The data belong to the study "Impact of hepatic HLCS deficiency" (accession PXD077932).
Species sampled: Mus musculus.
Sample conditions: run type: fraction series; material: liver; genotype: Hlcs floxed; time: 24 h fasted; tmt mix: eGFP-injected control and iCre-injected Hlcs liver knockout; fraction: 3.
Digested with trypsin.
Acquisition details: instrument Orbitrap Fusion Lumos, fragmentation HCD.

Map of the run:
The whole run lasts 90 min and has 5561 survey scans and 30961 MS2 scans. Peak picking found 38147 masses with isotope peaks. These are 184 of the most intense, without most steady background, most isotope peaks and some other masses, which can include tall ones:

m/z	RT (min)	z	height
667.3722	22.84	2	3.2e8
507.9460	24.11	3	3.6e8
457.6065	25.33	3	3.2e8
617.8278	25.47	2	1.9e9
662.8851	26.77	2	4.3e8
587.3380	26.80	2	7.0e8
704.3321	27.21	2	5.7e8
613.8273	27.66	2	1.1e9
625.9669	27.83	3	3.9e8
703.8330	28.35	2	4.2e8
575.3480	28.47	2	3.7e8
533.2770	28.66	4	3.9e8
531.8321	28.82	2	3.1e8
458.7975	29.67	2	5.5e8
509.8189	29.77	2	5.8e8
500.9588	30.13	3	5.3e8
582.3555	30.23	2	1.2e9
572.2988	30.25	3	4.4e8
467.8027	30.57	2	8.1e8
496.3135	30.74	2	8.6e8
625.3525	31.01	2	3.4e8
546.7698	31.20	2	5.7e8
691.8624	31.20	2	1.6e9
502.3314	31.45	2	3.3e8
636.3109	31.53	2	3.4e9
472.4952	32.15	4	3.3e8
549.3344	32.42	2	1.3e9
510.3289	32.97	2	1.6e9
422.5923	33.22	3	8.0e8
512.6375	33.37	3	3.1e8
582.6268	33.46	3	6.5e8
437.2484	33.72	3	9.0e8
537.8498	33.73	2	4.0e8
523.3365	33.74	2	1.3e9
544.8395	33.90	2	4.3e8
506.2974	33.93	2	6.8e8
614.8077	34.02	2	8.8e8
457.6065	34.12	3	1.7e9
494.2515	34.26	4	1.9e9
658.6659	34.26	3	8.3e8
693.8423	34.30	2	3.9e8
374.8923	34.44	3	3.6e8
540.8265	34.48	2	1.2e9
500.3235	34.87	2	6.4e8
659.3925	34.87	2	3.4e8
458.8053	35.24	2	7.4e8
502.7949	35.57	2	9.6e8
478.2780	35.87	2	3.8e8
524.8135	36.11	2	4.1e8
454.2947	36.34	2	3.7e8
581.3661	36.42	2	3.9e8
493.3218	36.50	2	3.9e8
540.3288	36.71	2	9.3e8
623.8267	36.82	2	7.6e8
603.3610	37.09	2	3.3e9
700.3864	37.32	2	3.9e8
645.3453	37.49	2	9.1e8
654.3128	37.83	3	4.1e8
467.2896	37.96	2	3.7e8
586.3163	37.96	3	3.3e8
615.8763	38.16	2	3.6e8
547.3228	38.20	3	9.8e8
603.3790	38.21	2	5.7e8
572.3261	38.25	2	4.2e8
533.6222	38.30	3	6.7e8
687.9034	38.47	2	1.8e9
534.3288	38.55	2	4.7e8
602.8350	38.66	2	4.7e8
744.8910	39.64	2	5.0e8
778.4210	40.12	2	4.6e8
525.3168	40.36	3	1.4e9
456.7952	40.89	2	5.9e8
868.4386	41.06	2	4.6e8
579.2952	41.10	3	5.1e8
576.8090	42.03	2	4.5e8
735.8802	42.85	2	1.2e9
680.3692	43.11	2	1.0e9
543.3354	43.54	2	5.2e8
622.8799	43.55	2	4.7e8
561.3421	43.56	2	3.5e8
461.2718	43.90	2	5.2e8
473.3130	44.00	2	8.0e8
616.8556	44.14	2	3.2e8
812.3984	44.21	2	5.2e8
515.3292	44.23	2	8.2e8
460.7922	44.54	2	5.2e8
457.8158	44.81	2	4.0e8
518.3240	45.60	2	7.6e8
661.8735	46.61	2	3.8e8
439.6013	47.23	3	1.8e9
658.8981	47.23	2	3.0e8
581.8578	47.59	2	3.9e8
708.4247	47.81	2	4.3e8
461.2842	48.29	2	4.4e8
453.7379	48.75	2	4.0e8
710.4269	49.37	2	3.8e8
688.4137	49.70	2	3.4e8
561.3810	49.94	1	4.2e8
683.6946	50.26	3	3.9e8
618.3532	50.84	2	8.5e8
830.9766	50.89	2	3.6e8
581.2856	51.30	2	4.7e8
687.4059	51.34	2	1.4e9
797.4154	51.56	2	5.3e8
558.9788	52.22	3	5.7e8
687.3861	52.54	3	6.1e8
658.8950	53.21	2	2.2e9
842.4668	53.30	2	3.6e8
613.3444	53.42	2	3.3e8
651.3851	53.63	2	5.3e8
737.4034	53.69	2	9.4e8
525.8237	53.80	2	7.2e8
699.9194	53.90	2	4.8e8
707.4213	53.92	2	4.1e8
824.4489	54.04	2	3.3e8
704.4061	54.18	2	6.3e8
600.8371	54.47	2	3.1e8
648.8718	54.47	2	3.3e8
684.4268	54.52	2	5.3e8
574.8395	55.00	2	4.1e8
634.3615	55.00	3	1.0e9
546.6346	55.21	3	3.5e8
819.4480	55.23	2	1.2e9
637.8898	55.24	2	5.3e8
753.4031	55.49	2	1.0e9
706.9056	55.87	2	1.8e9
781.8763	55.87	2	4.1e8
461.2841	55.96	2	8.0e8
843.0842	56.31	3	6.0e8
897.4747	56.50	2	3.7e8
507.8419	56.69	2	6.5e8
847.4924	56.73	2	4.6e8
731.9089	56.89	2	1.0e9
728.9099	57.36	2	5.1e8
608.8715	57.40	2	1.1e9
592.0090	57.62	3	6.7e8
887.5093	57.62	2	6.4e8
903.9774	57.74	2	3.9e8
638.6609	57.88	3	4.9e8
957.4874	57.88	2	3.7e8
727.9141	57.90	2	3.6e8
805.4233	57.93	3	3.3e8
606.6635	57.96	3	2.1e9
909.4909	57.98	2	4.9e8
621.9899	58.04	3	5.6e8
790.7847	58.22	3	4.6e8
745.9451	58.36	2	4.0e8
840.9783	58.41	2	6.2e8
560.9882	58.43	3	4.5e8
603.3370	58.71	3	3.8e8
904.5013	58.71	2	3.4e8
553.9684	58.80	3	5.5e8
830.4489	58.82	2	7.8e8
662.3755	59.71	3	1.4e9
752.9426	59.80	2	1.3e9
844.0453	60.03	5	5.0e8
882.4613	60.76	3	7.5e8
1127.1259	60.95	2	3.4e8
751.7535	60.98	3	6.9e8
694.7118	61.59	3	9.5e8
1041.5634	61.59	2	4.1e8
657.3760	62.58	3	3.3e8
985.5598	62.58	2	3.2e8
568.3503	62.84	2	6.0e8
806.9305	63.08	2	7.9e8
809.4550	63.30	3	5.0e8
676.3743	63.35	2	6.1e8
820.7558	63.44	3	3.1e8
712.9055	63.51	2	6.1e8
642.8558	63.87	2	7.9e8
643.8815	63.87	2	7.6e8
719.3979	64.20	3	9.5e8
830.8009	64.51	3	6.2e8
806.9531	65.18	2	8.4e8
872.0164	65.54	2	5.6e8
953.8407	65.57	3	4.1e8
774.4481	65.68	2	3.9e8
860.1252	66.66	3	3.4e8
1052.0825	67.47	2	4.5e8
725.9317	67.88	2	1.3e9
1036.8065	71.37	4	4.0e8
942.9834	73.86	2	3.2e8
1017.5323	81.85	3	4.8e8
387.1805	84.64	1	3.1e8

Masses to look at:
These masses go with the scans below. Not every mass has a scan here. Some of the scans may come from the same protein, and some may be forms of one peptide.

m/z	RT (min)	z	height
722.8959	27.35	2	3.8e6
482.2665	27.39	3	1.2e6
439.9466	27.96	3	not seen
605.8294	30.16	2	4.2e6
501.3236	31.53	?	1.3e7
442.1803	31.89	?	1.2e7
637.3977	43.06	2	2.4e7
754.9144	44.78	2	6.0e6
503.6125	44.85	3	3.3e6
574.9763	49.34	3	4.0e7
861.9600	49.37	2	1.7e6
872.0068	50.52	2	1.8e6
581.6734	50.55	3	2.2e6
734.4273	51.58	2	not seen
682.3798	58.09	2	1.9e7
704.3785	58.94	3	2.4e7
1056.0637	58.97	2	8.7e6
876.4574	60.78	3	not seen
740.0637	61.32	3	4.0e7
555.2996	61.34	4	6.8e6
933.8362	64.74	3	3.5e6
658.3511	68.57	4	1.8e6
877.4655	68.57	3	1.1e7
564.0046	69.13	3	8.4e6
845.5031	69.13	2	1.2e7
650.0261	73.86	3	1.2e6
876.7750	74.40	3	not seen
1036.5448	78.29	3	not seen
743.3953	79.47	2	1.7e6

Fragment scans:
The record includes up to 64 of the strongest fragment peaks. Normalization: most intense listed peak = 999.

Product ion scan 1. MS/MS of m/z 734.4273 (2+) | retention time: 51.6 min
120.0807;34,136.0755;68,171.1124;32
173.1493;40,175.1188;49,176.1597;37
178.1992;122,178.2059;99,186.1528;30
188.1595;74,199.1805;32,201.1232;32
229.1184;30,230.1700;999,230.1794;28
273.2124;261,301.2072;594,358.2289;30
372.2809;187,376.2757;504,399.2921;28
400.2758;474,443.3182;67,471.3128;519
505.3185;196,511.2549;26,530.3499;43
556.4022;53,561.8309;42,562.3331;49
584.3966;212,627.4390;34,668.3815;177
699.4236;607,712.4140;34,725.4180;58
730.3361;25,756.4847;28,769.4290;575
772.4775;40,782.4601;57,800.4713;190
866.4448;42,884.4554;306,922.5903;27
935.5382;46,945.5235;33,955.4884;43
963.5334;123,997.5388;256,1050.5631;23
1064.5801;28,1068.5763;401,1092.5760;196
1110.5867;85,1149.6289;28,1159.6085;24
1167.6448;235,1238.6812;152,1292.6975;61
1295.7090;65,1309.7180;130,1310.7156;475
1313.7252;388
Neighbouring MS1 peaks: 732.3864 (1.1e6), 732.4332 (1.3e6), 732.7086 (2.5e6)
ID: [TMT6plex]-AVALDTYEK[TMT6plex] - 99%
From: Conserved oligomeric Golgi complex subunit 4 (Cog4, Q8R1U1)
Explained peaks:
mz,ion
136.0755,Y immonium
171.1124,int. VA
201.1232,int. LD-CO
229.1184,int. LD
230.1700,tag ion
273.2124,a1
301.2072,b1
372.2809,a2
376.2757,y1
400.2758,b2
443.3182,a3
471.3128,b3
505.3185,y2
556.4022,a4
584.3966,b4
668.3815,y3
699.4236,b5
725.4180,prec-H2O^2
769.4290,y4
772.4775,a6
782.4601,b6-H2O
800.4713,b6
866.4448,y5-H2O
884.4554,y5
935.5382,a7
945.5235,b7-H2O
963.5334,b7
997.5388,y6
1050.5631,y7-H2O
1064.5801,a8
1068.5763,y7
1092.5760,b8
1149.6289,y8-H2O
1167.6448,y8

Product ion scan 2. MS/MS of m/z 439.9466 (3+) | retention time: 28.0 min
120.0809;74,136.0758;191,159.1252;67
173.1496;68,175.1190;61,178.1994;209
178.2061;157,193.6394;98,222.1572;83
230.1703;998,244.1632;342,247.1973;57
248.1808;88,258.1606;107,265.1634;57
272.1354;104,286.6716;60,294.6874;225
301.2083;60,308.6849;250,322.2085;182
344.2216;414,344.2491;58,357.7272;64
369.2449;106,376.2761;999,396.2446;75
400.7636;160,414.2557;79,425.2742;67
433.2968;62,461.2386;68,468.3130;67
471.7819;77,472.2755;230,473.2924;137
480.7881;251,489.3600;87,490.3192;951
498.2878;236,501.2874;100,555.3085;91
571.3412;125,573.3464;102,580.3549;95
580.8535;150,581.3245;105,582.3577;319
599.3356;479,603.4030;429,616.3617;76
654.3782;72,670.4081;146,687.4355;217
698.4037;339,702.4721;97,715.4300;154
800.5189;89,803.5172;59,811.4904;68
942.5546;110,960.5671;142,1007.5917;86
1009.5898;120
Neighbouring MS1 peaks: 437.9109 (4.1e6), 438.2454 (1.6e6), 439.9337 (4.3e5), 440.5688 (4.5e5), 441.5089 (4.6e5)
ID: [TMT6plex]-RETVINK[TMT6plex] - 99%
From: Cation-independent mannose-6-phosphate receptor (Igf2r, Q07113)
Explained peaks:
mz,ion
193.6394,b1^2
230.1703,tag ion
258.1606,b2^2
308.6849,b3^2
376.2761,y1
471.7819,b6^2
473.2924,y2-NH3
490.3192,y2
498.2878,b2-NH3
599.3356,b3-NH3
603.4030,y3
616.3617,b3
687.4355,a4
698.4037,b4-NH3
702.4721,y4
715.4300,b4
803.5172,y5
811.4904,b5-NH3
942.5546,b6

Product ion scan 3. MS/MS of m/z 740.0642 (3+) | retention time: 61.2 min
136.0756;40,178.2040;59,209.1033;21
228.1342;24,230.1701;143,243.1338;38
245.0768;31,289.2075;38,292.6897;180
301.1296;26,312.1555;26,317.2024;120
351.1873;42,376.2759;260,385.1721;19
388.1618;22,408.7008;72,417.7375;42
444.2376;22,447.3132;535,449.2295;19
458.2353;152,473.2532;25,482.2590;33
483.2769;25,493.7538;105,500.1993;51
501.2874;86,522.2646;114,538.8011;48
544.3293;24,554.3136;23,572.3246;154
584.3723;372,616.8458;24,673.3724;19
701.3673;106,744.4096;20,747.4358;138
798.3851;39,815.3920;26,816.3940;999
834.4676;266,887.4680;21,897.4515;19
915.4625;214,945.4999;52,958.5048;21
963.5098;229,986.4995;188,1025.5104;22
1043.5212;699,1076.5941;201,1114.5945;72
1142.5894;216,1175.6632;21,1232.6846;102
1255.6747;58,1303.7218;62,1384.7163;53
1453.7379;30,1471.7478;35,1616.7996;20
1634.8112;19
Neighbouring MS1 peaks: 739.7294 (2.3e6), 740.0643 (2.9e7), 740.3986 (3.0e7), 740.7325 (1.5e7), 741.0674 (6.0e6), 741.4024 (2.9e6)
ID: [TMT6plex]-SPSAEDVAGVLESYHAK[TMT6plex] - 99%
From: 3-hydroxyisobutyryl-CoA hydrolase, mitochondrial (Hibch, Q8QZS1)
Explained peaks:
mz,ion
136.0756,Y immonium
209.1033,int. HA
228.1342,int. VAG
230.1701,tag ion
243.1338,int. LE
245.0768,int. ED
289.2075,a1
292.6897,y3^2
301.1296,int. YH
317.2024,b1
376.2759,y1
385.1721,int. PSAE
388.1618,int. SYH
417.7375,y5^2
447.3132,y2
473.2532,y6-H2O^2
482.2590,y6^2
483.2769,b3-H2O
500.1993,int. PSAED
501.2874,b3
538.8011,y7^2
544.3293,a4
554.3136,b4-H2O
572.3246,b4
584.3723,y3
616.8458,y9^2
673.3724,a5
701.3673,b5
747.4358,y4
798.3851,b6-H2O
816.3940,b6
834.4676,y5
887.4680,a7
897.4515,b7-H2O
915.4625,b7
945.4999,y6-H2O
958.5048,a8
963.5098,y6
986.4995,b8
1025.5104,b9-H2O
1043.5212,b9
1076.5941,y7
1114.5945,a10
1142.5894,b10
1175.6632,y8
1232.6846,y9
1255.6747,b11
1303.7218,y10
1384.7163,b12
1453.7379,b13-H2O
1471.7478,b13
1616.7996,b14-H2O
1634.8112,b14

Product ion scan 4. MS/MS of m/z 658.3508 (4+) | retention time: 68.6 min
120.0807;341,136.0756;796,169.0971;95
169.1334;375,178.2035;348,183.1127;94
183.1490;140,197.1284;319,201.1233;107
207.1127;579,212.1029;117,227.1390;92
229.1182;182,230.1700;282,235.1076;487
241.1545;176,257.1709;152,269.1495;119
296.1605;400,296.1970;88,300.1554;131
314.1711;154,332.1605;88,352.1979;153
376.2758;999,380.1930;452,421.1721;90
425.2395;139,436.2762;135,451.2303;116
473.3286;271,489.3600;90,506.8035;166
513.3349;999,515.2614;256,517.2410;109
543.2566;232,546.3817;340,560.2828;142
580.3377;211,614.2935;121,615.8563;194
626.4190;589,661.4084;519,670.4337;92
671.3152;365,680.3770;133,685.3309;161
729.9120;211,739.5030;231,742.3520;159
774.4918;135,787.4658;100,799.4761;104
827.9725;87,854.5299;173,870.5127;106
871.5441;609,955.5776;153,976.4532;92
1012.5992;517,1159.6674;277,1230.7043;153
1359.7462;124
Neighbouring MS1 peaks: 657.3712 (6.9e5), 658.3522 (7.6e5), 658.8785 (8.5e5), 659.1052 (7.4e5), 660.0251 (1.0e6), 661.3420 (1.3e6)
ID: AYAPGGPAYQPVVEAFGTDILHK[TMT6plex] - 99%
From: Bifunctional coenzyme A synthase (Coasy, Q9DBL7)
Explained peaks:
mz,ion
120.0807,F immonium
136.0756,Y immonium
169.0971,int. AP
169.1334,int. PV-CO
197.1284,int. PV
201.1233,int. VE-CO
207.1127,a2
212.1029,int. PGG
229.1182,int. VE
230.1700,tag ion
235.1076,b2
257.1709,y2^2
296.1970,int. PVV
300.1554,int. VEA
332.1605,int. YAP
376.2758,y1
380.1930,int. PGGPA
421.1721,int. FGTD
425.2395,int. PVVE
506.8035,y7^2
513.3349,y2
517.2410,b6
543.2566,int. PGGPAY
580.3377,y8^2
614.2935,b7
615.8563,y9^2
626.4190,y3
680.3770,y10^2
685.3309,b8
729.9120,y11^2
739.5030,y4
827.9725,y13^2
854.5299,y5
955.5776,y6
976.4532,b10
1012.5992,y7
1159.6674,y8
1230.7043,y9
1359.7462,y10

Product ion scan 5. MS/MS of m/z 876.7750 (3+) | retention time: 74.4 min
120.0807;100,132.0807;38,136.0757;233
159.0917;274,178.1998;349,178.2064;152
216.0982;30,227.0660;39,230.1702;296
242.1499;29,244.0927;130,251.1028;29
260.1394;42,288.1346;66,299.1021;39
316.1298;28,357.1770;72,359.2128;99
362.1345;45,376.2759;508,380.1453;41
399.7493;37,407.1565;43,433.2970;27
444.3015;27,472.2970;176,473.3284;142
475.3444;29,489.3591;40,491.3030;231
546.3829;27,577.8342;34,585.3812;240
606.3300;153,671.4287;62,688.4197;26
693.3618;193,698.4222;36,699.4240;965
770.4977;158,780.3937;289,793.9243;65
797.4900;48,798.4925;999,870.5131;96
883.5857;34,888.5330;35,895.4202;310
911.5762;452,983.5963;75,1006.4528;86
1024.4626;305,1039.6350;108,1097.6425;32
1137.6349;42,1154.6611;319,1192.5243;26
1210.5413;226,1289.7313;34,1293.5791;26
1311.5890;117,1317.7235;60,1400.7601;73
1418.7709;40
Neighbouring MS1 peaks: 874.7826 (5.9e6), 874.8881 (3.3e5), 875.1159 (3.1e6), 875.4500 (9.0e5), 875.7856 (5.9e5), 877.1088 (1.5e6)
ID: [TMT6plex]-ELLNVIQDYTWEDSSDDK[TMT6plex] - 99%
From: VPS35 endosomal protein-sorting factor-like (Vps35l, Q8BWQ6)
Explained peaks:
mz,ion
136.0757,Y immonium
159.0917,W immonium
216.0982,int. QD-CO
230.1702,tag ion
242.1499,int. IQ
244.0927,int. QD
260.1394,int. TW-CO
288.1346,int. TW
316.1298,int. WE
357.1770,int. IQD
359.2128,b1
362.1345,int. DYT-H2O
376.2759,y1
380.1453,int. DYT
407.1565,int. QDY
444.3015,a2
472.2970,b2
491.3030,y2
585.3812,b3
606.3300,y3
671.4287,a4
693.3618,y4
699.4240,b4
770.4977,a5
780.3937,y5
798.4925,b5
883.5857,a6
895.4202,y6
911.5762,b6
1006.4528,y7-H2O
1024.4626,y7
1039.6350,b7
1137.6349,b8-NH3
1154.6611,b8
1192.5243,y8-H2O
1210.5413,y8
1289.7313,a9
1293.5791,y9-H2O
1311.5890,y9
1317.7235,b9
1400.7601,b10-H2O
1418.7709,b10

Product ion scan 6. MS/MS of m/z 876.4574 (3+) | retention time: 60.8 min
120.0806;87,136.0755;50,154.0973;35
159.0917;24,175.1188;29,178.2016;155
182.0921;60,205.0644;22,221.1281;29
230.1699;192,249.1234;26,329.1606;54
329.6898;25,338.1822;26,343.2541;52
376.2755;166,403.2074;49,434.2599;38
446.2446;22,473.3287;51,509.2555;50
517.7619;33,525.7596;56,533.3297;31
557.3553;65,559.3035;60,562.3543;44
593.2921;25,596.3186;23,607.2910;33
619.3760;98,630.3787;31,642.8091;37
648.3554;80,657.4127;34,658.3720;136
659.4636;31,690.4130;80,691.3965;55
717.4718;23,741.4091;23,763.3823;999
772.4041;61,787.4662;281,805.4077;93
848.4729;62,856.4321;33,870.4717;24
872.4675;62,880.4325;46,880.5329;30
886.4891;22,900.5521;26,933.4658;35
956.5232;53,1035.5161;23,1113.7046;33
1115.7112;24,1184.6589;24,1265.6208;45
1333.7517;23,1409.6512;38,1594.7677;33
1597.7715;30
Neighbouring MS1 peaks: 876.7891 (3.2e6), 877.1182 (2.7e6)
ID: none found

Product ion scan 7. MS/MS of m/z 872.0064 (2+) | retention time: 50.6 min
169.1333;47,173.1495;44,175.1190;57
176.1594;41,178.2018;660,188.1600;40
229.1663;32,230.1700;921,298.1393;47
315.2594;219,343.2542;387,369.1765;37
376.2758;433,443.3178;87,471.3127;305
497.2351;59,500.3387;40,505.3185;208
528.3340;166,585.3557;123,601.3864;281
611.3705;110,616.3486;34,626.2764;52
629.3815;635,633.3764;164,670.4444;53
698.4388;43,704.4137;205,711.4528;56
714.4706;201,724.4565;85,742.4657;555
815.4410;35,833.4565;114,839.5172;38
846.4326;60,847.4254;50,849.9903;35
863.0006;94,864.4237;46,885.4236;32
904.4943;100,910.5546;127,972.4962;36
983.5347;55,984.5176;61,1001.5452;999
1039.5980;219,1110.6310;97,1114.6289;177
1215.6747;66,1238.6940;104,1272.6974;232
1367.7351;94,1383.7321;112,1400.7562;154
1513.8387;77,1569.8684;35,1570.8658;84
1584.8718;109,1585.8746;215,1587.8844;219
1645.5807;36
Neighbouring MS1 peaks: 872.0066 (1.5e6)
ID: [TMT6plex]-LQGTLPAEAQEK[TMT6plex] - 99%
From: Complement C5 (C5, P06684)
Explained peaks:
mz,ion
230.1700,tag ion
298.1393,int. PAE
315.2594,a1
343.2542,b1
369.1765,int. PAEA
376.2758,y1
443.3178,a2
471.3127,b2
497.2351,int. PAEAQ
500.3387,a3
505.3185,y2
528.3340,b3
601.3864,a4
611.3705,b4-H2O
616.3486,y3-NH3
626.2764,int. PAEAQE
629.3815,b4
633.3764,y3
704.4137,y4
714.4706,a5
724.4565,b5-H2O
742.4657,b5
815.4410,y5-H2O
833.4565,y5
839.5172,b6
863.0006,prec-H2O^2
904.4943,y6
910.5546,b7
983.5347,y7-H2O
984.5176,y7-NH3
1001.5452,y7
1039.5980,b8
1110.6310,b9
1114.6289,y8
1215.6747,y9
1238.6940,b10
1272.6974,y10
1367.7351,b11
1383.7321,y11-NH3
1400.7562,y11

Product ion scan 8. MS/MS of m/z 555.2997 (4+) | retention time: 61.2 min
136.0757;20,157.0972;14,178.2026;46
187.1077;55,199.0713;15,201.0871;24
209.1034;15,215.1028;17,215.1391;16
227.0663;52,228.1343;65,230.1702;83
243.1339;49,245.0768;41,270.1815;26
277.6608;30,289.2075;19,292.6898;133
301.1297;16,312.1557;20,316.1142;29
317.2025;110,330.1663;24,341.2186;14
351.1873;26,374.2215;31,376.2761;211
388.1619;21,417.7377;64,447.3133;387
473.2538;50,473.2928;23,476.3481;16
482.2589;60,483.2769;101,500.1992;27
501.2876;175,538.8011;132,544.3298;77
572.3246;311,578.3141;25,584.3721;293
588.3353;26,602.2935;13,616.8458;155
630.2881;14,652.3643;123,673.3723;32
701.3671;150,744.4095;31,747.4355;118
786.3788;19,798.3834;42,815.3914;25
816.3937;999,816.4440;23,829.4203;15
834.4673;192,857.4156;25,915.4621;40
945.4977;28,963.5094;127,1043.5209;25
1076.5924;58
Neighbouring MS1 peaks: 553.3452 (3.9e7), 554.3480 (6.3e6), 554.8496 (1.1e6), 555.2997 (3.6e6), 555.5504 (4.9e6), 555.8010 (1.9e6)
The same neutral mass as scan 3, in a different charge state and at about the same time. Shared peaks include scan 3's y4, y5, y5^2, y6, y6^2, y7, y7^2 and y9^2.
ID: [TMT6plex]-SPSAEDVAGVLESYHAK[TMT6plex] - 99%
From: 3-hydroxyisobutyryl-CoA hydrolase, mitochondrial (Hibch, Q8QZS1)
Explained peaks:
mz,ion
136.0757,Y immonium
157.0972,int. GV
187.1077,int. DV-CO
201.0871,int. AE
209.1034,int. HA
215.1028,int. DV
215.1391,int. LE-CO
227.0663,int. ED-H2O
228.1343,int. VAG
230.1702,tag ion
243.1339,int. LE
245.0768,int. ED
270.1815,int. GVL
289.2075,a1
292.6898,y3^2
301.1297,int. YH
312.1557,int. LES-H2O
316.1142,int. AED
317.2025,b1
330.1663,int. LES
341.2186,int. AGVL
374.2215,y4^2
376.2761,y1
388.1619,int. SYH
417.7377,y5^2
447.3133,y2
473.2538,y6-H2O^2
473.2928,a3
482.2589,y6^2
483.2769,b3-H2O
500.1992,int. PSAED
501.2876,b3
538.8011,y7^2
544.3298,a4
572.3246,b4
584.3721,y3
588.3353,y8^2
616.8458,y9^2
652.3643,y10^2
673.3723,a5
701.3671,b5
747.4355,y4
798.3834,b6-H2O
816.3937,b6
834.4673,y5
915.4621,b7
945.4977,y6-H2O
963.5094,y6
1043.5209,b9
1076.5924,y7

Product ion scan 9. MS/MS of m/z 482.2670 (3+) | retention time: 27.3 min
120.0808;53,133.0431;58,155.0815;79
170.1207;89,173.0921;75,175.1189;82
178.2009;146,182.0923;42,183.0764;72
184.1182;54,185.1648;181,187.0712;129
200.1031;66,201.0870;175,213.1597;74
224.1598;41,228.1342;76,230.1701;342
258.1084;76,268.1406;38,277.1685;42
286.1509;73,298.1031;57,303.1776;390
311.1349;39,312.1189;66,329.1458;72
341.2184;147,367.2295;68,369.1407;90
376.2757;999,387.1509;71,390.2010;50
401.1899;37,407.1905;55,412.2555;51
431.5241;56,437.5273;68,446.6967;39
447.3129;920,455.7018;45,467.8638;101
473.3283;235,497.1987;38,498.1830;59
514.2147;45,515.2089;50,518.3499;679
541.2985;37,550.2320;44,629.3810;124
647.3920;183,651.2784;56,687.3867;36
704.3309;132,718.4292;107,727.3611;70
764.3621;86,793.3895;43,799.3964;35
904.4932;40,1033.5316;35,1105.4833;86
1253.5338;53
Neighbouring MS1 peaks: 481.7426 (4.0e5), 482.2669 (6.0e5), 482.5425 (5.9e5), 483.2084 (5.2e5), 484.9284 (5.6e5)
ID: IVQAEGEAEAAK[TMT6plex] - 99%
From: Prohibitin-2 (Phb2, O35129)
Explained peaks:
mz,ion
173.0921,int. AE-CO
183.0764,int. AE-H2O
185.1648,a2
187.0712,int. EG
200.1031,int. QA
201.0870,int. AE
213.1597,b2
224.1598,y2^2
228.1342,int. VQ
230.1701,tag ion
258.1084,int. AEG
311.1349,int. QAE-H2O
329.1458,int. QAE
341.2184,b3
376.2757,y1
387.1509,int. AEGE
412.2555,b4
447.3129,y2
518.3499,y3
541.2985,b5
629.3810,y4-H2O
647.3920,y4
718.4292,y5
727.3611,b7
904.4932,y7
1033.5316,y8

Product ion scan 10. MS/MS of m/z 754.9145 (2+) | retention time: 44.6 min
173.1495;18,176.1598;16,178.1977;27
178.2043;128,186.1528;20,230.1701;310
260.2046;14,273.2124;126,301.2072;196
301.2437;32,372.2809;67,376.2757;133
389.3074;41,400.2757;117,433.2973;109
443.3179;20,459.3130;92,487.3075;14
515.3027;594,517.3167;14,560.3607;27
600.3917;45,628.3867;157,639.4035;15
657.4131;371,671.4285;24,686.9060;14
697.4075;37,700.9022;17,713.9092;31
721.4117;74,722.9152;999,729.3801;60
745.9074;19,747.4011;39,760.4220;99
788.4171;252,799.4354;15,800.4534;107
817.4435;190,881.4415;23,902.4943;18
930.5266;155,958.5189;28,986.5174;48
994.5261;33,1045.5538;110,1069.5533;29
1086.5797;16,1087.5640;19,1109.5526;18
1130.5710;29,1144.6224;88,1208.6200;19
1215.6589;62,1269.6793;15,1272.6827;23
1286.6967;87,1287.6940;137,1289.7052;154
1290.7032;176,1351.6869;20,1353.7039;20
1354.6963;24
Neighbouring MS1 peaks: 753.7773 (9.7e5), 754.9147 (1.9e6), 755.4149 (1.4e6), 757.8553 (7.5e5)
ID: [TMT6plex]-AVDIC[Carbamidomethyl]PTM[Oxidation]K[TMT6plex] - 99%
From: Complement C5 (C5, P06684)
Explained peaks:
mz,ion
230.1701,tag ion
273.2124,a1
301.2072,b1
372.2809,a2
376.2757,y1
400.2757,b2
459.3130,y2-CH4SO
487.3075,a3
515.3027,b3
560.3607,y3-CH4SO
600.3917,a4
628.3867,b4
657.4131,y4-CH4SO
721.4117,y4
722.9152,prec-CH4SO^2
745.9074,prec-H2O^2
760.4220,a5
788.4171,b5
817.4435,y5-CH4SO
881.4415,y5
930.5266,y6-CH4SO
958.5189,a7
986.5174,b7
994.5261,y6
1045.5538,y7-CH4SO
1069.5533,b8-CH4SO
1109.5526,y7
1144.6224,y8-CH4SO
1208.6200,y8

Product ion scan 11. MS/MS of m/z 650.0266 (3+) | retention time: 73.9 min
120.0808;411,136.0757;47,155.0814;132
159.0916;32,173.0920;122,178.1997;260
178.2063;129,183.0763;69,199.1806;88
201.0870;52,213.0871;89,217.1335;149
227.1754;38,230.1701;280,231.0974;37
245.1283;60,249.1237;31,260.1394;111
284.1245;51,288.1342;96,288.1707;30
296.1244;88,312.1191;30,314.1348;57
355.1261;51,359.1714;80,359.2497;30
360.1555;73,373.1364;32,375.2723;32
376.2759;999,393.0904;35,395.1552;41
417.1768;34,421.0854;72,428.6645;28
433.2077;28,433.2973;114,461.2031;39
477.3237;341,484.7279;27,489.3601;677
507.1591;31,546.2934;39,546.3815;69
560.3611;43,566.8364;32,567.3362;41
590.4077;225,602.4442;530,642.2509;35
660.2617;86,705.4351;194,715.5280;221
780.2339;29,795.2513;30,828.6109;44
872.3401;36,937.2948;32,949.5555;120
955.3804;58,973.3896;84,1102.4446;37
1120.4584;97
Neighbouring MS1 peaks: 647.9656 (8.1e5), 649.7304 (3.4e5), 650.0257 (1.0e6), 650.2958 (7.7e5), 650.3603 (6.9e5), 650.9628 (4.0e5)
ID: TWEQDPDTFLIIIK[TMT6plex] - 99%
From: 3-hydroxyisobutyryl-CoA hydrolase, mitochondrial (Hibch, Q8QZS1)
Explained peaks:
mz,ion
120.0808,F immonium
159.0916,W immonium
199.1806,int. LI-CO
213.0871,int. DP
227.1754,int. LI
230.1701,tag ion
249.1237,int. TF
260.1394,a2
288.1342,b2
296.1244,int. PDT-H2O
314.1348,int. PDT
355.1261,int. EQD-H2O
359.2497,y1-NH3
373.1364,int. EQD
376.2759,y1
417.1768,b3
461.2031,int. PDTF
489.3601,y2
602.4442,y3
642.2509,b5-H2O
660.2617,b5
715.5280,y4
828.6109,y5
872.3401,b7
955.3804,b8-H2O
973.3896,b8
1102.4446,b9-H2O
1120.4584,b9

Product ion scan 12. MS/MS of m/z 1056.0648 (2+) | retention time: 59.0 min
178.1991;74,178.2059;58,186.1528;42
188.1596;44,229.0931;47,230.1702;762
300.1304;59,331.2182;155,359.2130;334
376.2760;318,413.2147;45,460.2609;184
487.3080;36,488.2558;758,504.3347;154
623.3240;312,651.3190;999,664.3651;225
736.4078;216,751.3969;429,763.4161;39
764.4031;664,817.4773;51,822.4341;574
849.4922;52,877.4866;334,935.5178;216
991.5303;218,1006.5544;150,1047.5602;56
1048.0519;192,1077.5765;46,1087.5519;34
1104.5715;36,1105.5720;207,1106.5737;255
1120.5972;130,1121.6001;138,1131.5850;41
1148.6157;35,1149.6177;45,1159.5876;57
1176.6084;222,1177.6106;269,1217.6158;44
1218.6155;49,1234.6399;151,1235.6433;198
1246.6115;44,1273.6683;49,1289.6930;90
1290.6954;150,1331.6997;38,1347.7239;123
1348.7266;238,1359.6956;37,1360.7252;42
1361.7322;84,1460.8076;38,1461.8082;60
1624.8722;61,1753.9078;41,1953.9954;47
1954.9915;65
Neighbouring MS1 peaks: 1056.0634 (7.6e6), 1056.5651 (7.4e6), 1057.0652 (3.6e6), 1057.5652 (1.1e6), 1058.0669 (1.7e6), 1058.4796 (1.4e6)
ID: [TMT6plex]-EEYILNNAIASC[Carbamidomethyl]QK[TMT6plex] - 99%
From: 3-hydroxyisobutyryl-CoA hydrolase, mitochondrial (Hibch, Q8QZS1)
Explained peaks:
mz,ion
229.0931,int. NN
230.1702,tag ion
300.1304,int. NNA
331.2182,a1
359.2130,b1
376.2760,y1
413.2147,int. LNNA
460.2609,a2
487.3080,y2-NH3
488.2558,b2
504.3347,y2
623.3240,a3
651.3190,b3
664.3651,y3
736.4078,a4
751.3969,y4
764.4031,b4
822.4341,y5
849.4922,a5
877.4866,b5
935.5178,y6
991.5303,b6
1006.5544,y7
1047.5602,prec-NH3^2
1077.5765,a7
1087.5519,b7-H2O
1105.5720,b7
1106.5737,b7 13C
1120.5972,y8
1121.6001,y8 13C
1148.6157,a8
1149.6177,a8 13C
1159.5876,b8-NH3
1176.6084,b8
1177.6106,b8 13C
1217.6158,y9-NH3
1218.6155,y9-NH3 13C
1234.6399,y9
1235.6433,y9 13C
1289.6930,b9
1347.7239,y10
1360.7252,b10
1460.8076,y11
1461.8082,y11 13C

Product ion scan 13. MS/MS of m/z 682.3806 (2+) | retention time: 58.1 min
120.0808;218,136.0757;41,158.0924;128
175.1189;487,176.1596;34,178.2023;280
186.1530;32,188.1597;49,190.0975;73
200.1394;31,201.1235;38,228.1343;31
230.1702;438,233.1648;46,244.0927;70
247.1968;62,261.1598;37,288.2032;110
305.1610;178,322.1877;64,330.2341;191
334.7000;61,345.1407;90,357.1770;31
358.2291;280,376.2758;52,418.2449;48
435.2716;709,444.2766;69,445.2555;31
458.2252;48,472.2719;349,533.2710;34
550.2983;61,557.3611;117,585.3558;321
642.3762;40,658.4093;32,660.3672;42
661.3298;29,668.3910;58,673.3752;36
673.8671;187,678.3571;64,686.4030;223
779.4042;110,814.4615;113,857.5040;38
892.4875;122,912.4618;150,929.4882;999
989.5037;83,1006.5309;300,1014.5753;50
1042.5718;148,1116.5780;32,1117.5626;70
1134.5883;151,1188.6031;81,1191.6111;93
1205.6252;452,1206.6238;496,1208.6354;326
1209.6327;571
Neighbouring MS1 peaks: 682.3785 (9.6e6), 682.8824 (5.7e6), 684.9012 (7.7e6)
ID: [TMT6plex]-QNLTQDLFR - 99%
From: 3-hydroxyisobutyryl-CoA hydrolase, mitochondrial (Hibch, Q8QZS1)
Explained peaks:
mz,ion
120.0808,F immonium
158.0924,y1-NH3
175.1189,y1
200.1394,int. NL-CO
228.1343,int. NL
230.1702,tag ion
233.1648,int. LF-CO
244.0927,int. QD
261.1598,int. LF
305.1610,y2-NH3
322.1877,y2
330.2341,a1
345.1407,int. TQD
357.1770,int. QDL
358.2291,b1
418.2449,y3-NH3
435.2716,y3
444.2766,a2
458.2252,int. LTQD
472.2719,b2
533.2710,y4-NH3
550.2983,y4
557.3611,a3
585.3558,b3
658.4093,a4
661.3298,y5-NH3
668.3910,b4-H2O
673.3752,prec-H2O^2
673.8671,prec-NH3^2
678.3571,y5
686.4030,b4
779.4042,y6
814.4615,b5
892.4875,y7
912.4618,b6-NH3
929.4882,b6
989.5037,y8-NH3
1006.5309,y8
1014.5753,a7
1042.5718,b7

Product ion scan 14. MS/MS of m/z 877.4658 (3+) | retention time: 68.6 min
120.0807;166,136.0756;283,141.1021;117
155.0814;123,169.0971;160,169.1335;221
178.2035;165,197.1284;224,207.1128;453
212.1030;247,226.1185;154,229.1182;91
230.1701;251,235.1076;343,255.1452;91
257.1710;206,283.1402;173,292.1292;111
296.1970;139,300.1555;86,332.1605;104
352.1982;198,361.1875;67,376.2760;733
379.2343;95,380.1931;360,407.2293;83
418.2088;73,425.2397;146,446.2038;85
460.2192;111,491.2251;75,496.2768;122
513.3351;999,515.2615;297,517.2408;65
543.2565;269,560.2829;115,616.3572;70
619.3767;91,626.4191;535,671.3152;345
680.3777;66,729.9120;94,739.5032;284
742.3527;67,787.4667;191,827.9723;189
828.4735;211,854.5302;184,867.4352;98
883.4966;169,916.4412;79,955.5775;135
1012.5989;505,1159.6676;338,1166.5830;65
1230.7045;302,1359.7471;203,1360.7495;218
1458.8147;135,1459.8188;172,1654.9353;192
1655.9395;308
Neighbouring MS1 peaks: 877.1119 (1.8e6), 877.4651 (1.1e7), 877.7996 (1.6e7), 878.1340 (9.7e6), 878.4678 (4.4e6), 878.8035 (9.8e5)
The same neutral mass as scan 4, in a different charge state and at about the same time. Shared peaks include scan 4's y6, y7, y8, y9, y10, y10^2, y11^2 and y13^2.
ID: AYAPGGPAYQPVVEAFGTDILHK[TMT6plex] - 98%
From: Bifunctional coenzyme A synthase (Coasy, Q9DBL7)
Explained peaks:
mz,ion
120.0807,F immonium
136.0756,Y immonium
141.1021,int. AP-CO
155.0814,int. PG
169.0971,int. AP
169.1335,int. PV-CO
197.1284,int. PV
207.1128,a2
212.1030,int. PGG
226.1185,int. QP
229.1182,int. VE
230.1701,tag ion
235.1076,b2
257.1710,y2^2
283.1402,int. APGG
292.1292,int. YQ
296.1970,int. PVV
300.1555,int. VEA
332.1605,int. YAP
376.2760,y1
380.1931,int. PGGPA
425.2397,int. PVVE
460.2192,b5
496.2768,int. PVVEA
513.3351,y2
517.2408,b6
543.2565,int. PGGPAY
626.4191,y3
680.3777,y10^2
729.9120,y11^2
739.5032,y4
827.9723,y13^2
828.4735,y13^2 13C
854.5302,y5
883.4966,y14-NH3^2
955.5775,y6
1012.5989,y7
1159.6676,y8
1230.7045,y9
1359.7471,y10
1360.7495,y10 13C
1458.8147,y11
1459.8188,y11 13C
1654.9353,y13
1655.9395,y13 13C

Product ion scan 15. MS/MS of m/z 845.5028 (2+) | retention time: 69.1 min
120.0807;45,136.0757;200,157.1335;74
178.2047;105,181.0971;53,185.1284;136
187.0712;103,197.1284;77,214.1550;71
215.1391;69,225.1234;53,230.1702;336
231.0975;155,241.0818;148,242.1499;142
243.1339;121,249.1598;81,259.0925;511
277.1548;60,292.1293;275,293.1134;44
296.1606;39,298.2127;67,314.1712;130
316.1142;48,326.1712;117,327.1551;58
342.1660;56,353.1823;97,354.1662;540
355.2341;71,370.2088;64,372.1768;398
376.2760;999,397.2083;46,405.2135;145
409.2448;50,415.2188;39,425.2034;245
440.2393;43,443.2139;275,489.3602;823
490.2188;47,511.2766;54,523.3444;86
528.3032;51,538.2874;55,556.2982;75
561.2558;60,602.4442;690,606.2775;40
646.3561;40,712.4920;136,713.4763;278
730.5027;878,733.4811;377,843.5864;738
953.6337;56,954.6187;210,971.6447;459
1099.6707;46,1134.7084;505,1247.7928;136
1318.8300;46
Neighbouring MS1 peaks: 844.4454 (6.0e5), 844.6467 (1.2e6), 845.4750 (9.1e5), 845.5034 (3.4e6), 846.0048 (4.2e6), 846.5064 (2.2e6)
ID: EELALYQIQLLK[TMT6plex] - 99%
From: Bifunctional coenzyme A synthase (Coasy, Q9DBL7)
Explained peaks:
mz,ion
136.0757,Y immonium
157.1335,int. LA-CO
185.1284,int. LA
214.1550,int. QI-CO
215.1391,int. EL-CO
225.1234,int. EL-H2O
230.1702,tag ion
231.0975,a2
241.0818,b2-H2O
242.1499,int. QI
243.1339,int. EL
249.1598,int. LY-CO
259.0925,b2
277.1548,int. LY
292.1293,int. YQ
296.1606,int. ELA-H2O
298.2127,int. LAL
314.1712,int. ELA
354.1662,b3-H2O
355.2341,int. IQL
370.2088,int. QIQ
372.1768,b3
376.2760,y1
405.2135,int. LYQ
415.2188,a4
425.2034,b4-H2O
443.2139,b4
489.3602,y2
528.3032,a5
538.2874,b5-H2O
556.2982,b5
602.4442,y3
712.4920,y4-H2O
713.4763,y4-NH3
730.5027,y4
843.5864,y5
954.6187,y6-NH3
971.6447,y6
1134.7084,y7
1247.7928,y8
1318.8300,y9

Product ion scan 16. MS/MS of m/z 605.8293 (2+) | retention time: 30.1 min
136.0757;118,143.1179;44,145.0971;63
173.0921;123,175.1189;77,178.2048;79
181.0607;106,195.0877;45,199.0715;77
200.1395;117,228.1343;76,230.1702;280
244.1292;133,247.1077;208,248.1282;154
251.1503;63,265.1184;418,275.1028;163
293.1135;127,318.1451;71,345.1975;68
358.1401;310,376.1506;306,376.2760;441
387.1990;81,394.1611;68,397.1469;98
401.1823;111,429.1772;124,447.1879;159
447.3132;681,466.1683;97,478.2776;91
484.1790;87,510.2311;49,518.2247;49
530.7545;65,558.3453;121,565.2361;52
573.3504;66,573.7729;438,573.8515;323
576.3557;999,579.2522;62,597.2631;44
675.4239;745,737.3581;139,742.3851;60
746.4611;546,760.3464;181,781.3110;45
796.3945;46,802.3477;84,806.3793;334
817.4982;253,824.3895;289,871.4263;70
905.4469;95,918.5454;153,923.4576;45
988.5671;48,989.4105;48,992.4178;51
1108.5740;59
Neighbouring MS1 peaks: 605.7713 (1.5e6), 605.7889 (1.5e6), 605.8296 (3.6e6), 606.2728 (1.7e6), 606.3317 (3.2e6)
ID: EYTAAVEAK[TMT6plex] - 99%
From: Prohibitin-2 (Phb2, O35129)
Explained peaks:
mz,ion
136.0757,Y immonium
145.0971,int. TA-CO
173.0921,int. TA
230.1702,tag ion
244.1292,int. TAA
265.1184,a2
275.1028,b2-H2O
293.1135,b2
376.1506,b3-H2O
376.2760,y1
394.1611,b3
447.1879,b4-H2O
447.3132,y2
518.2247,b5-H2O
558.3453,y3-H2O
576.3557,y3
675.4239,y4
746.4611,y5
817.4982,y6
918.5454,y7

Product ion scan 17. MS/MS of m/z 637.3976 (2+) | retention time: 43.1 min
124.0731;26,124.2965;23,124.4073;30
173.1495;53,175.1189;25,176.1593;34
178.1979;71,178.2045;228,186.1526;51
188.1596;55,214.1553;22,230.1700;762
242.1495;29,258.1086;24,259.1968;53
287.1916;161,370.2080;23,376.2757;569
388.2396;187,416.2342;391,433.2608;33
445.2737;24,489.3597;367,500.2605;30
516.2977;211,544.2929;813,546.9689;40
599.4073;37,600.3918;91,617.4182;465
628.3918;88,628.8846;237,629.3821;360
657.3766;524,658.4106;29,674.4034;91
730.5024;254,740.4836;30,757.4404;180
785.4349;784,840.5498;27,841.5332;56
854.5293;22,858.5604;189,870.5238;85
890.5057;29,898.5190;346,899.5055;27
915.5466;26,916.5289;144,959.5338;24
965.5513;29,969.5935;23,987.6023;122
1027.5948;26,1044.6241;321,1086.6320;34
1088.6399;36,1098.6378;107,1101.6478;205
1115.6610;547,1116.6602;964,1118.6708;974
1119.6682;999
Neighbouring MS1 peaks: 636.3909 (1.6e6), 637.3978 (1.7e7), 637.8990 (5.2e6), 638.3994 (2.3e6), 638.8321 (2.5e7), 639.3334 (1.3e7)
ID: [TMT6plex]-GEQIQLK[TMT6plex] - 99%
From: Complement C5 (C5, P06684)
Explained peaks:
mz,ion
214.1553,int. QI-CO
230.1700,tag ion
242.1495,int. QI
258.1086,int. EQ
259.1968,a1
287.1916,b1
370.2080,int. QIQ
376.2757,y1
388.2396,a2
416.2342,b2
489.3597,y2
516.2977,a3
544.2929,b3
599.4073,y3-H2O
600.3918,y3-NH3
617.4182,y3
628.3918,prec-H2O^2
628.8846,prec-NH3^2
629.3821,a4
657.3766,b4
730.5024,y4
757.4404,a5
785.4349,b5
841.5332,y5-NH3
858.5604,y5
870.5238,a6
898.5190,b6
969.5935,y6-H2O
987.6023,y6

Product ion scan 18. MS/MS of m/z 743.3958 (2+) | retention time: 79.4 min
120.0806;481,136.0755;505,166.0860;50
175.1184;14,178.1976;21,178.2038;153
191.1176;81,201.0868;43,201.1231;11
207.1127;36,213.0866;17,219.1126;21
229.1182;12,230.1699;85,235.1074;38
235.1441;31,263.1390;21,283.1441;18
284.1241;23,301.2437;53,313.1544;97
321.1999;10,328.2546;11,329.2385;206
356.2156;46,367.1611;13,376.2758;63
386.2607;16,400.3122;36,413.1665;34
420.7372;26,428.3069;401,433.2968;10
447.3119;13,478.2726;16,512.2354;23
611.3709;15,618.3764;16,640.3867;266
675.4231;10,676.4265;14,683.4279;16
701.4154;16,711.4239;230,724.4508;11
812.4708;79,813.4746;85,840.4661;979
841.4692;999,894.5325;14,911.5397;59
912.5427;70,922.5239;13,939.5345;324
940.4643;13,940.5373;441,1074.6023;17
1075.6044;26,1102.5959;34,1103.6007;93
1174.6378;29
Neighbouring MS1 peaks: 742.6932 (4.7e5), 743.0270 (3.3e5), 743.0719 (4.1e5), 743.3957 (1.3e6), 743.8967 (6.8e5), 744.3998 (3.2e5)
ID: [TMT6plex]-VVPDAEVYAFF - 99%
From: Complement C5 (C5, P06684)
Explained peaks:
mz,ion
120.0806,F immonium
136.0755,Y immonium
166.0860,y1
191.1176,int. AF-CO
201.0868,int. AE
201.1231,int. EV-CO
207.1127,int. YA-CO
213.0866,int. PD
219.1126,int. AF
229.1182,int. EV
230.1699,tag ion
235.1074,int. YA
235.1441,int. VY-CO
263.1390,int. VY
284.1241,int. PDA
301.2437,a1
313.1544,y2
329.2385,b1
400.3122,a2
413.1665,int. PDAE
428.3069,b2
512.2354,int. PDAEV
640.3867,b4
683.4279,a5
711.4239,b5
812.4708,a6
840.4661,b6
841.4692,b6 13C
911.5397,a7
939.5345,b7
1074.6023,a8
1102.5959,b8

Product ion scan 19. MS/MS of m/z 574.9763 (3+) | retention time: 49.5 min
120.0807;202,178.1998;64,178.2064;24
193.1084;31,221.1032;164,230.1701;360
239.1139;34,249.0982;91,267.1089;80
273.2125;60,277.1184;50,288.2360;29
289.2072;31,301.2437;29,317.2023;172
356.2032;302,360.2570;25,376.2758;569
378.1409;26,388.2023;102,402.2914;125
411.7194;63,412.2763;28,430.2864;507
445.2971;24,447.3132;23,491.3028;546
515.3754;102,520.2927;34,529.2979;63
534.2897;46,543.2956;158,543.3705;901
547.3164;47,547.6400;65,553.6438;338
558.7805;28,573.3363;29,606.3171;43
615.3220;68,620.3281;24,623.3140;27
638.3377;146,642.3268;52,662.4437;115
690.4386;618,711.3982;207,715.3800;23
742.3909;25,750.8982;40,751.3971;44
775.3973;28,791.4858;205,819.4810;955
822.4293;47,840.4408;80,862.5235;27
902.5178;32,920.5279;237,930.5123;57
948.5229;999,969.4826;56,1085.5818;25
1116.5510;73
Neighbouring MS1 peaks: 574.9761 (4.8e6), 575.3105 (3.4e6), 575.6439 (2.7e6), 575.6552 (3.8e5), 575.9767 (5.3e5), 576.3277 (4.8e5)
ID: [TMT6plex]-SIIFEEHM[Oxidation]DK[TMT6plex] - 99%
From: 3-hydroxyisobutyryl-CoA hydrolase, mitochondrial (Hibch, Q8QZS1)
Explained peaks:
mz,ion
120.0807,F immonium
230.1701,tag ion
239.1139,int. EH-CO
249.0982,int. EH-H2O
267.1089,int. EH
277.1184,int. FE
289.2072,a1
317.2023,b1
356.2032,y4-CH4SO^2
376.2758,y1
388.2023,y4^2
402.2914,a2
412.2763,b2-H2O
430.2864,b2
491.3028,y2
515.3754,a3
534.2897,b7-H2O^2
543.2956,b7^2
543.3705,b3
553.6438,prec-CH4SO^3
620.3281,y3-H2O
638.3377,y3
662.4437,a4
690.4386,b4
711.3982,y4-CH4SO
775.3973,y4
791.4858,a5
819.4810,b5
840.4408,y5-CH4SO
920.5279,a6
930.5123,b6-H2O
948.5229,b6
969.4826,y6-CH4SO
1085.5818,b7
1116.5510,y7-CH4SO

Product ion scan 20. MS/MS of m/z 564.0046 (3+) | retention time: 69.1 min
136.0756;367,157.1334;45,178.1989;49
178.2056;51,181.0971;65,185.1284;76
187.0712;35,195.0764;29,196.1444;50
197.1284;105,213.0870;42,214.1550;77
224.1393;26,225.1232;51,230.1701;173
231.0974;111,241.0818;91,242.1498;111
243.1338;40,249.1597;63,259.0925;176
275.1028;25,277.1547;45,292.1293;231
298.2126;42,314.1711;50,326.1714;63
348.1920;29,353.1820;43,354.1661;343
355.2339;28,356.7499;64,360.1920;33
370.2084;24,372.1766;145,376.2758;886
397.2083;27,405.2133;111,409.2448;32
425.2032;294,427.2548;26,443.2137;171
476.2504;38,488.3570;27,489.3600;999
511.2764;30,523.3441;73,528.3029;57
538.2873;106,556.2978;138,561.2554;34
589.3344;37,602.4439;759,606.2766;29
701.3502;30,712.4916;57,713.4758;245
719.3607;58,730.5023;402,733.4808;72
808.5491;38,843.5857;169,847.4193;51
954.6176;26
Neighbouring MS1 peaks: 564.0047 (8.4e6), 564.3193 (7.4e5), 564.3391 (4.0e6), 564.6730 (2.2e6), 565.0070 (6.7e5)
Same neutral mass as scan 15, at another charge and at about the same time. Shared peaks include that scan's b3, b4, b5, y1, y2, y3, y4 and y5.
ID: EELALYQIQLLK[TMT6plex] - 99%
From: Bifunctional coenzyme A synthase (Coasy, Q9DBL7)
Explained peaks:
mz,ion
136.0756,Y immonium
157.1334,int. LA-CO
185.1284,int. LA
214.1550,int. QI-CO
225.1232,int. EL-H2O
230.1701,tag ion
231.0974,a2
241.0818,b2-H2O
242.1498,int. QI
243.1338,int. EL
249.1597,int. LY-CO
259.0925,b2
277.1547,int. LY
292.1293,int. YQ
298.2126,int. LAL
314.1711,int. ELA
348.1920,int. ALY
354.1661,b3-H2O
355.2339,int. IQL
370.2084,int. QIQ
372.1766,b3
376.2758,y1
405.2133,int. LYQ
425.2032,b4-H2O
427.2548,int. ELAL
443.2137,b4
476.2504,int. ALYQ
489.3600,y2
528.3029,a5
538.2873,b5-H2O
556.2978,b5
602.4439,y3
701.3502,b6-H2O
712.4916,y4-H2O
713.4758,y4-NH3
719.3607,b6
730.5023,y4
843.5857,y5
847.4193,b7
954.6176,y6-NH3

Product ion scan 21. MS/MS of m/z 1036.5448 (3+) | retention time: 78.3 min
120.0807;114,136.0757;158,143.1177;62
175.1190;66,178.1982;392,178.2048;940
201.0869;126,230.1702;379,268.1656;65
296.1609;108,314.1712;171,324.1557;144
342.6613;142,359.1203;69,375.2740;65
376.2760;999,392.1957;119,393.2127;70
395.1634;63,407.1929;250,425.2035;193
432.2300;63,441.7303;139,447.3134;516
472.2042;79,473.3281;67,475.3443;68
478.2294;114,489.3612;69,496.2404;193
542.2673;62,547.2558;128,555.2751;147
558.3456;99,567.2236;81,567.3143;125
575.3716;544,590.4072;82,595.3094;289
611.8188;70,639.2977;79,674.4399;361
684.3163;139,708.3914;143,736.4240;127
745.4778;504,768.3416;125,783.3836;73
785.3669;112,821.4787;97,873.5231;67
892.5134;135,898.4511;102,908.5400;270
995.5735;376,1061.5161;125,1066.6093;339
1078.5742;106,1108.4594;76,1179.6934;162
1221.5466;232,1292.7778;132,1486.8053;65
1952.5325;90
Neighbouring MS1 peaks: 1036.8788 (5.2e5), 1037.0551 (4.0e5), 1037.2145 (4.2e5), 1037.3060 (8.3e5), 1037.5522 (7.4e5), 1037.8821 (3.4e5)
ID: EAILNDEIYC[Carbamidomethyl]PPETAVLLASYAVQAK[TMT6plex] - 99%
From: Radixin (Rdx, P26043)
Explained peaks:
mz,ion
136.0757,Y immonium
201.0869,b2
230.1702,tag ion
296.1609,b3-H2O
314.1712,b3
324.1557,int. PPE
359.1203,int. NDE
376.2760,y1
425.2035,int. PPET
447.3134,y2
472.2042,int. LNDE
496.2404,int. PPETA
558.3456,y3-NH3
575.3716,y3
595.3094,int. PPETAV
639.2977,b6-NH3
674.4399,y4
745.4778,y5
768.3416,b7-NH3
785.3669,b7
898.4511,b8
908.5400,y6
995.5735,y7
1061.5161,b9
1066.6093,y8
1179.6934,y9
1221.5466,b10
1292.7778,y10

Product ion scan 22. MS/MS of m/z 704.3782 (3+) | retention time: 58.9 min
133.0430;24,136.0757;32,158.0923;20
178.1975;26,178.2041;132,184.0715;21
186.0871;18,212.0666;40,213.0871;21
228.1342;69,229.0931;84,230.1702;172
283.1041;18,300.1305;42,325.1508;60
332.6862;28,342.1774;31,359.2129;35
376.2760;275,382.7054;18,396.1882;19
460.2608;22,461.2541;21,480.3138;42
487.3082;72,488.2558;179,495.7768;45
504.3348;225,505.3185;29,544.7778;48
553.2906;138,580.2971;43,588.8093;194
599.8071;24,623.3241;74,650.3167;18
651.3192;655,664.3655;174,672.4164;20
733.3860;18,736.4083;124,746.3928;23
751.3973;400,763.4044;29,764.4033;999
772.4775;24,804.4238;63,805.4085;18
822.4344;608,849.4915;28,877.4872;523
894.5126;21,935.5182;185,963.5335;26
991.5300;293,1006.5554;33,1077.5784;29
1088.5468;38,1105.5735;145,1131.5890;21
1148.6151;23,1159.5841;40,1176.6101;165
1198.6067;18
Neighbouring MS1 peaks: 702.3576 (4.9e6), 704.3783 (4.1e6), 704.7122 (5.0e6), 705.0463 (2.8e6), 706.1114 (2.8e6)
The same neutral mass as scan 12, at another charge and at about the same time. Shared peaks include that scan's b8, y1, y2, y3, y4, y5, y6 and y7.
ID: [TMT6plex]-EEYILNNAIASC[Carbamidomethyl]QK[TMT6plex] - 99%
From: 3-hydroxyisobutyryl-CoA hydrolase, mitochondrial (Hibch, Q8QZS1)
Explained peaks:
mz,ion
133.0430,C(cam) immonium
136.0757,Y immonium
158.0923,int. NA-CO
186.0871,int. NA
228.1342,int. LN
229.0931,int. NN
230.1702,tag ion
300.1305,int. NNA
332.6862,y3^2
342.1774,int. LNN
359.2129,b1
376.2760,y1
460.2608,a2
487.3082,y2-NH3
488.2558,b2
504.3348,y2
623.3241,a3
651.3192,b3
664.3655,y3
733.3860,y4-H2O
736.4083,a4
746.3928,b4-H2O
751.3973,y4
764.4033,b4
804.4238,y5-H2O
805.4085,y5-NH3
822.4344,y5
849.4915,a5
877.4872,b5
935.5182,y6
963.5335,a6
991.5300,b6
1006.5554,y7
1077.5784,a7
1088.5468,b7-NH3
1105.5735,b7
1148.6151,a8
1159.5841,b8-NH3
1176.6101,b8

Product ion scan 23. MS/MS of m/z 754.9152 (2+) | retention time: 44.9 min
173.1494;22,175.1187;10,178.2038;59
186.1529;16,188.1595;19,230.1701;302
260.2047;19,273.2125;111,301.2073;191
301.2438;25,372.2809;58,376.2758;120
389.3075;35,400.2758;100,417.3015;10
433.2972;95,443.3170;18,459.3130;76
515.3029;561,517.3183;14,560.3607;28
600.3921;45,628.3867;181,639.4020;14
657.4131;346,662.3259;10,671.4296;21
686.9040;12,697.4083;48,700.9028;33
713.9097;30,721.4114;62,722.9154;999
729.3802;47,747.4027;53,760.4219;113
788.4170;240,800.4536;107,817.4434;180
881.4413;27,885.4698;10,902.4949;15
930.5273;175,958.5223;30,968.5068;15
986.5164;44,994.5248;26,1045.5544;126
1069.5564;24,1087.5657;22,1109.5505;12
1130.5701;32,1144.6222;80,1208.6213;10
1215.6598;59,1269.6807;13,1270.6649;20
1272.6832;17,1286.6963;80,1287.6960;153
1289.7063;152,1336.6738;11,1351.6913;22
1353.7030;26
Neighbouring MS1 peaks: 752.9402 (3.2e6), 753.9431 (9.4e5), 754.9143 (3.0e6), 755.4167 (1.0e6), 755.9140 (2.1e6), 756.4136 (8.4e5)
The same precursor as scan 10 and at about the same time. Shared peaks include scan 10's b5, b7, y1, y4, y5, y6, y7 and y8.
ID: [TMT6plex]-AVDIC[Carbamidomethyl]PTM[Oxidation]K[TMT6plex] - 99%
From: Complement C5 (C5, P06684)
Explained peaks:
mz,ion
230.1701,tag ion
273.2125,a1
301.2073,b1
372.2809,a2
376.2758,y1
400.2758,b2
459.3130,y2-CH4SO
515.3029,b3
560.3607,y3-CH4SO
600.3921,a4
628.3867,b4
657.4131,y4-CH4SO
721.4114,y4
722.9154,prec-CH4SO^2
760.4219,a5
788.4170,b5
817.4434,y5-CH4SO
881.4413,y5
885.4698,b6
930.5273,y6-CH4SO
958.5223,a7
968.5068,b7-H2O
986.5164,b7
994.5248,y6
1045.5544,y7-CH4SO
1069.5564,b8-CH4SO
1109.5505,y7
1144.6222,y8-CH4SO
1208.6213,y8

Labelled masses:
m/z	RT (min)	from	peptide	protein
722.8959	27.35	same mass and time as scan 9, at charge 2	IVQAEGEAEAAK[TMT6plex]	Phb2
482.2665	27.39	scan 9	IVQAEGEAEAAK[TMT6plex]	Phb2
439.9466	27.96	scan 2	[TMT6plex]-RETVINK[TMT6plex]	Igf2r
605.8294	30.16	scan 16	EYTAAVEAK[TMT6plex]	Phb2
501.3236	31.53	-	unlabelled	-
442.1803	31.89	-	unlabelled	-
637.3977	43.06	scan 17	[TMT6plex]-GEQIQLK[TMT6plex]	C5
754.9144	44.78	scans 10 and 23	[TMT6plex]-AVDIC[Carbamidomethyl]PTM[Oxidation]K[TMT6plex]	C5
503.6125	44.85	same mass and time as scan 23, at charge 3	[TMT6plex]-AVDIC[Carbamidomethyl]PTM[Oxidation]K[TMT6plex]	C5
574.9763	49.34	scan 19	[TMT6plex]-SIIFEEHM[Oxidation]DK[TMT6plex]	Hibch
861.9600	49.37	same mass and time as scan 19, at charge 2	[TMT6plex]-SIIFEEHM[Oxidation]DK[TMT6plex]	Hibch
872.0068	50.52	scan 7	[TMT6plex]-LQGTLPAEAQEK[TMT6plex]	C5
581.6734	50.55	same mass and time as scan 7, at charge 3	[TMT6plex]-LQGTLPAEAQEK[TMT6plex]	C5
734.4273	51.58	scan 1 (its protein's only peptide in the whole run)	[TMT6plex]-AVALDTYEK[TMT6plex]	Cog4 (rests on one peptide)
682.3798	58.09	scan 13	[TMT6plex]-QNLTQDLFR	Hibch
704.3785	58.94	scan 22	[TMT6plex]-EEYILNNAIASC[Carbamidomethyl]QK[TMT6plex]	Hibch
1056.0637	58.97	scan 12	[TMT6plex]-EEYILNNAIASC[Carbamidomethyl]QK[TMT6plex]	Hibch
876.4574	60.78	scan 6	unlabelled	-
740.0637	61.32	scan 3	[TMT6plex]-SPSAEDVAGVLESYHAK[TMT6plex]	Hibch
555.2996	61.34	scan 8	[TMT6plex]-SPSAEDVAGVLESYHAK[TMT6plex]	Hibch
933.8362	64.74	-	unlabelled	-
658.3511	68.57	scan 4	AYAPGGPAYQPVVEAFGTDILHK[TMT6plex]	Coasy
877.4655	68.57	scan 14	AYAPGGPAYQPVVEAFGTDILHK[TMT6plex]	Coasy
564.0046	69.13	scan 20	EELALYQIQLLK[TMT6plex]	Coasy
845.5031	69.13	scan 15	EELALYQIQLLK[TMT6plex]	Coasy
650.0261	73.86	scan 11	TWEQDPDTFLIIIK[TMT6plex]	Hibch
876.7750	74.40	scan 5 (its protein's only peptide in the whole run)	[TMT6plex]-ELLNVIQDYTWEDSSDDK[TMT6plex]	Vps35l (rests on one peptide)
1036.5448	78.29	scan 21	EAILNDEIYC[Carbamidomethyl]PPETAVLLASYAVQAK[TMT6plex]	Rdx
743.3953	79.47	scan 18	[TMT6plex]-VVPDAEVYAFF	C5

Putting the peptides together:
- Scans 3, 8, 11, 12, 13, 19 and 22: 5 peptides of 3-hydroxyisobutyryl-CoA hydrolase, mitochondrial (Hibch, Q8QZS1). These scans cover residues 73-86, 110-132, 233-249 and 257-266 of its 385 residues.
- Scans 4, 14, 15 and 20: 2 peptides of Bifunctional coenzyme A synthase (Coasy, Q9DBL7). These scans cover residues 307-318 and 394-416 of its 563 residues.
- Scans 7, 10, 17, 18 and 23: 4 peptides of Complement C5 (C5, P06684). These scans cover residues 259-269, 840-846, 1133-1144 and 1159-1167 of its 1680 residues.
- Scans 9 and 16: 2 peptides of Prohibitin-2 (Phb2, O35129). These scans cover residues 192-200 and 225-236 of its 299 residues.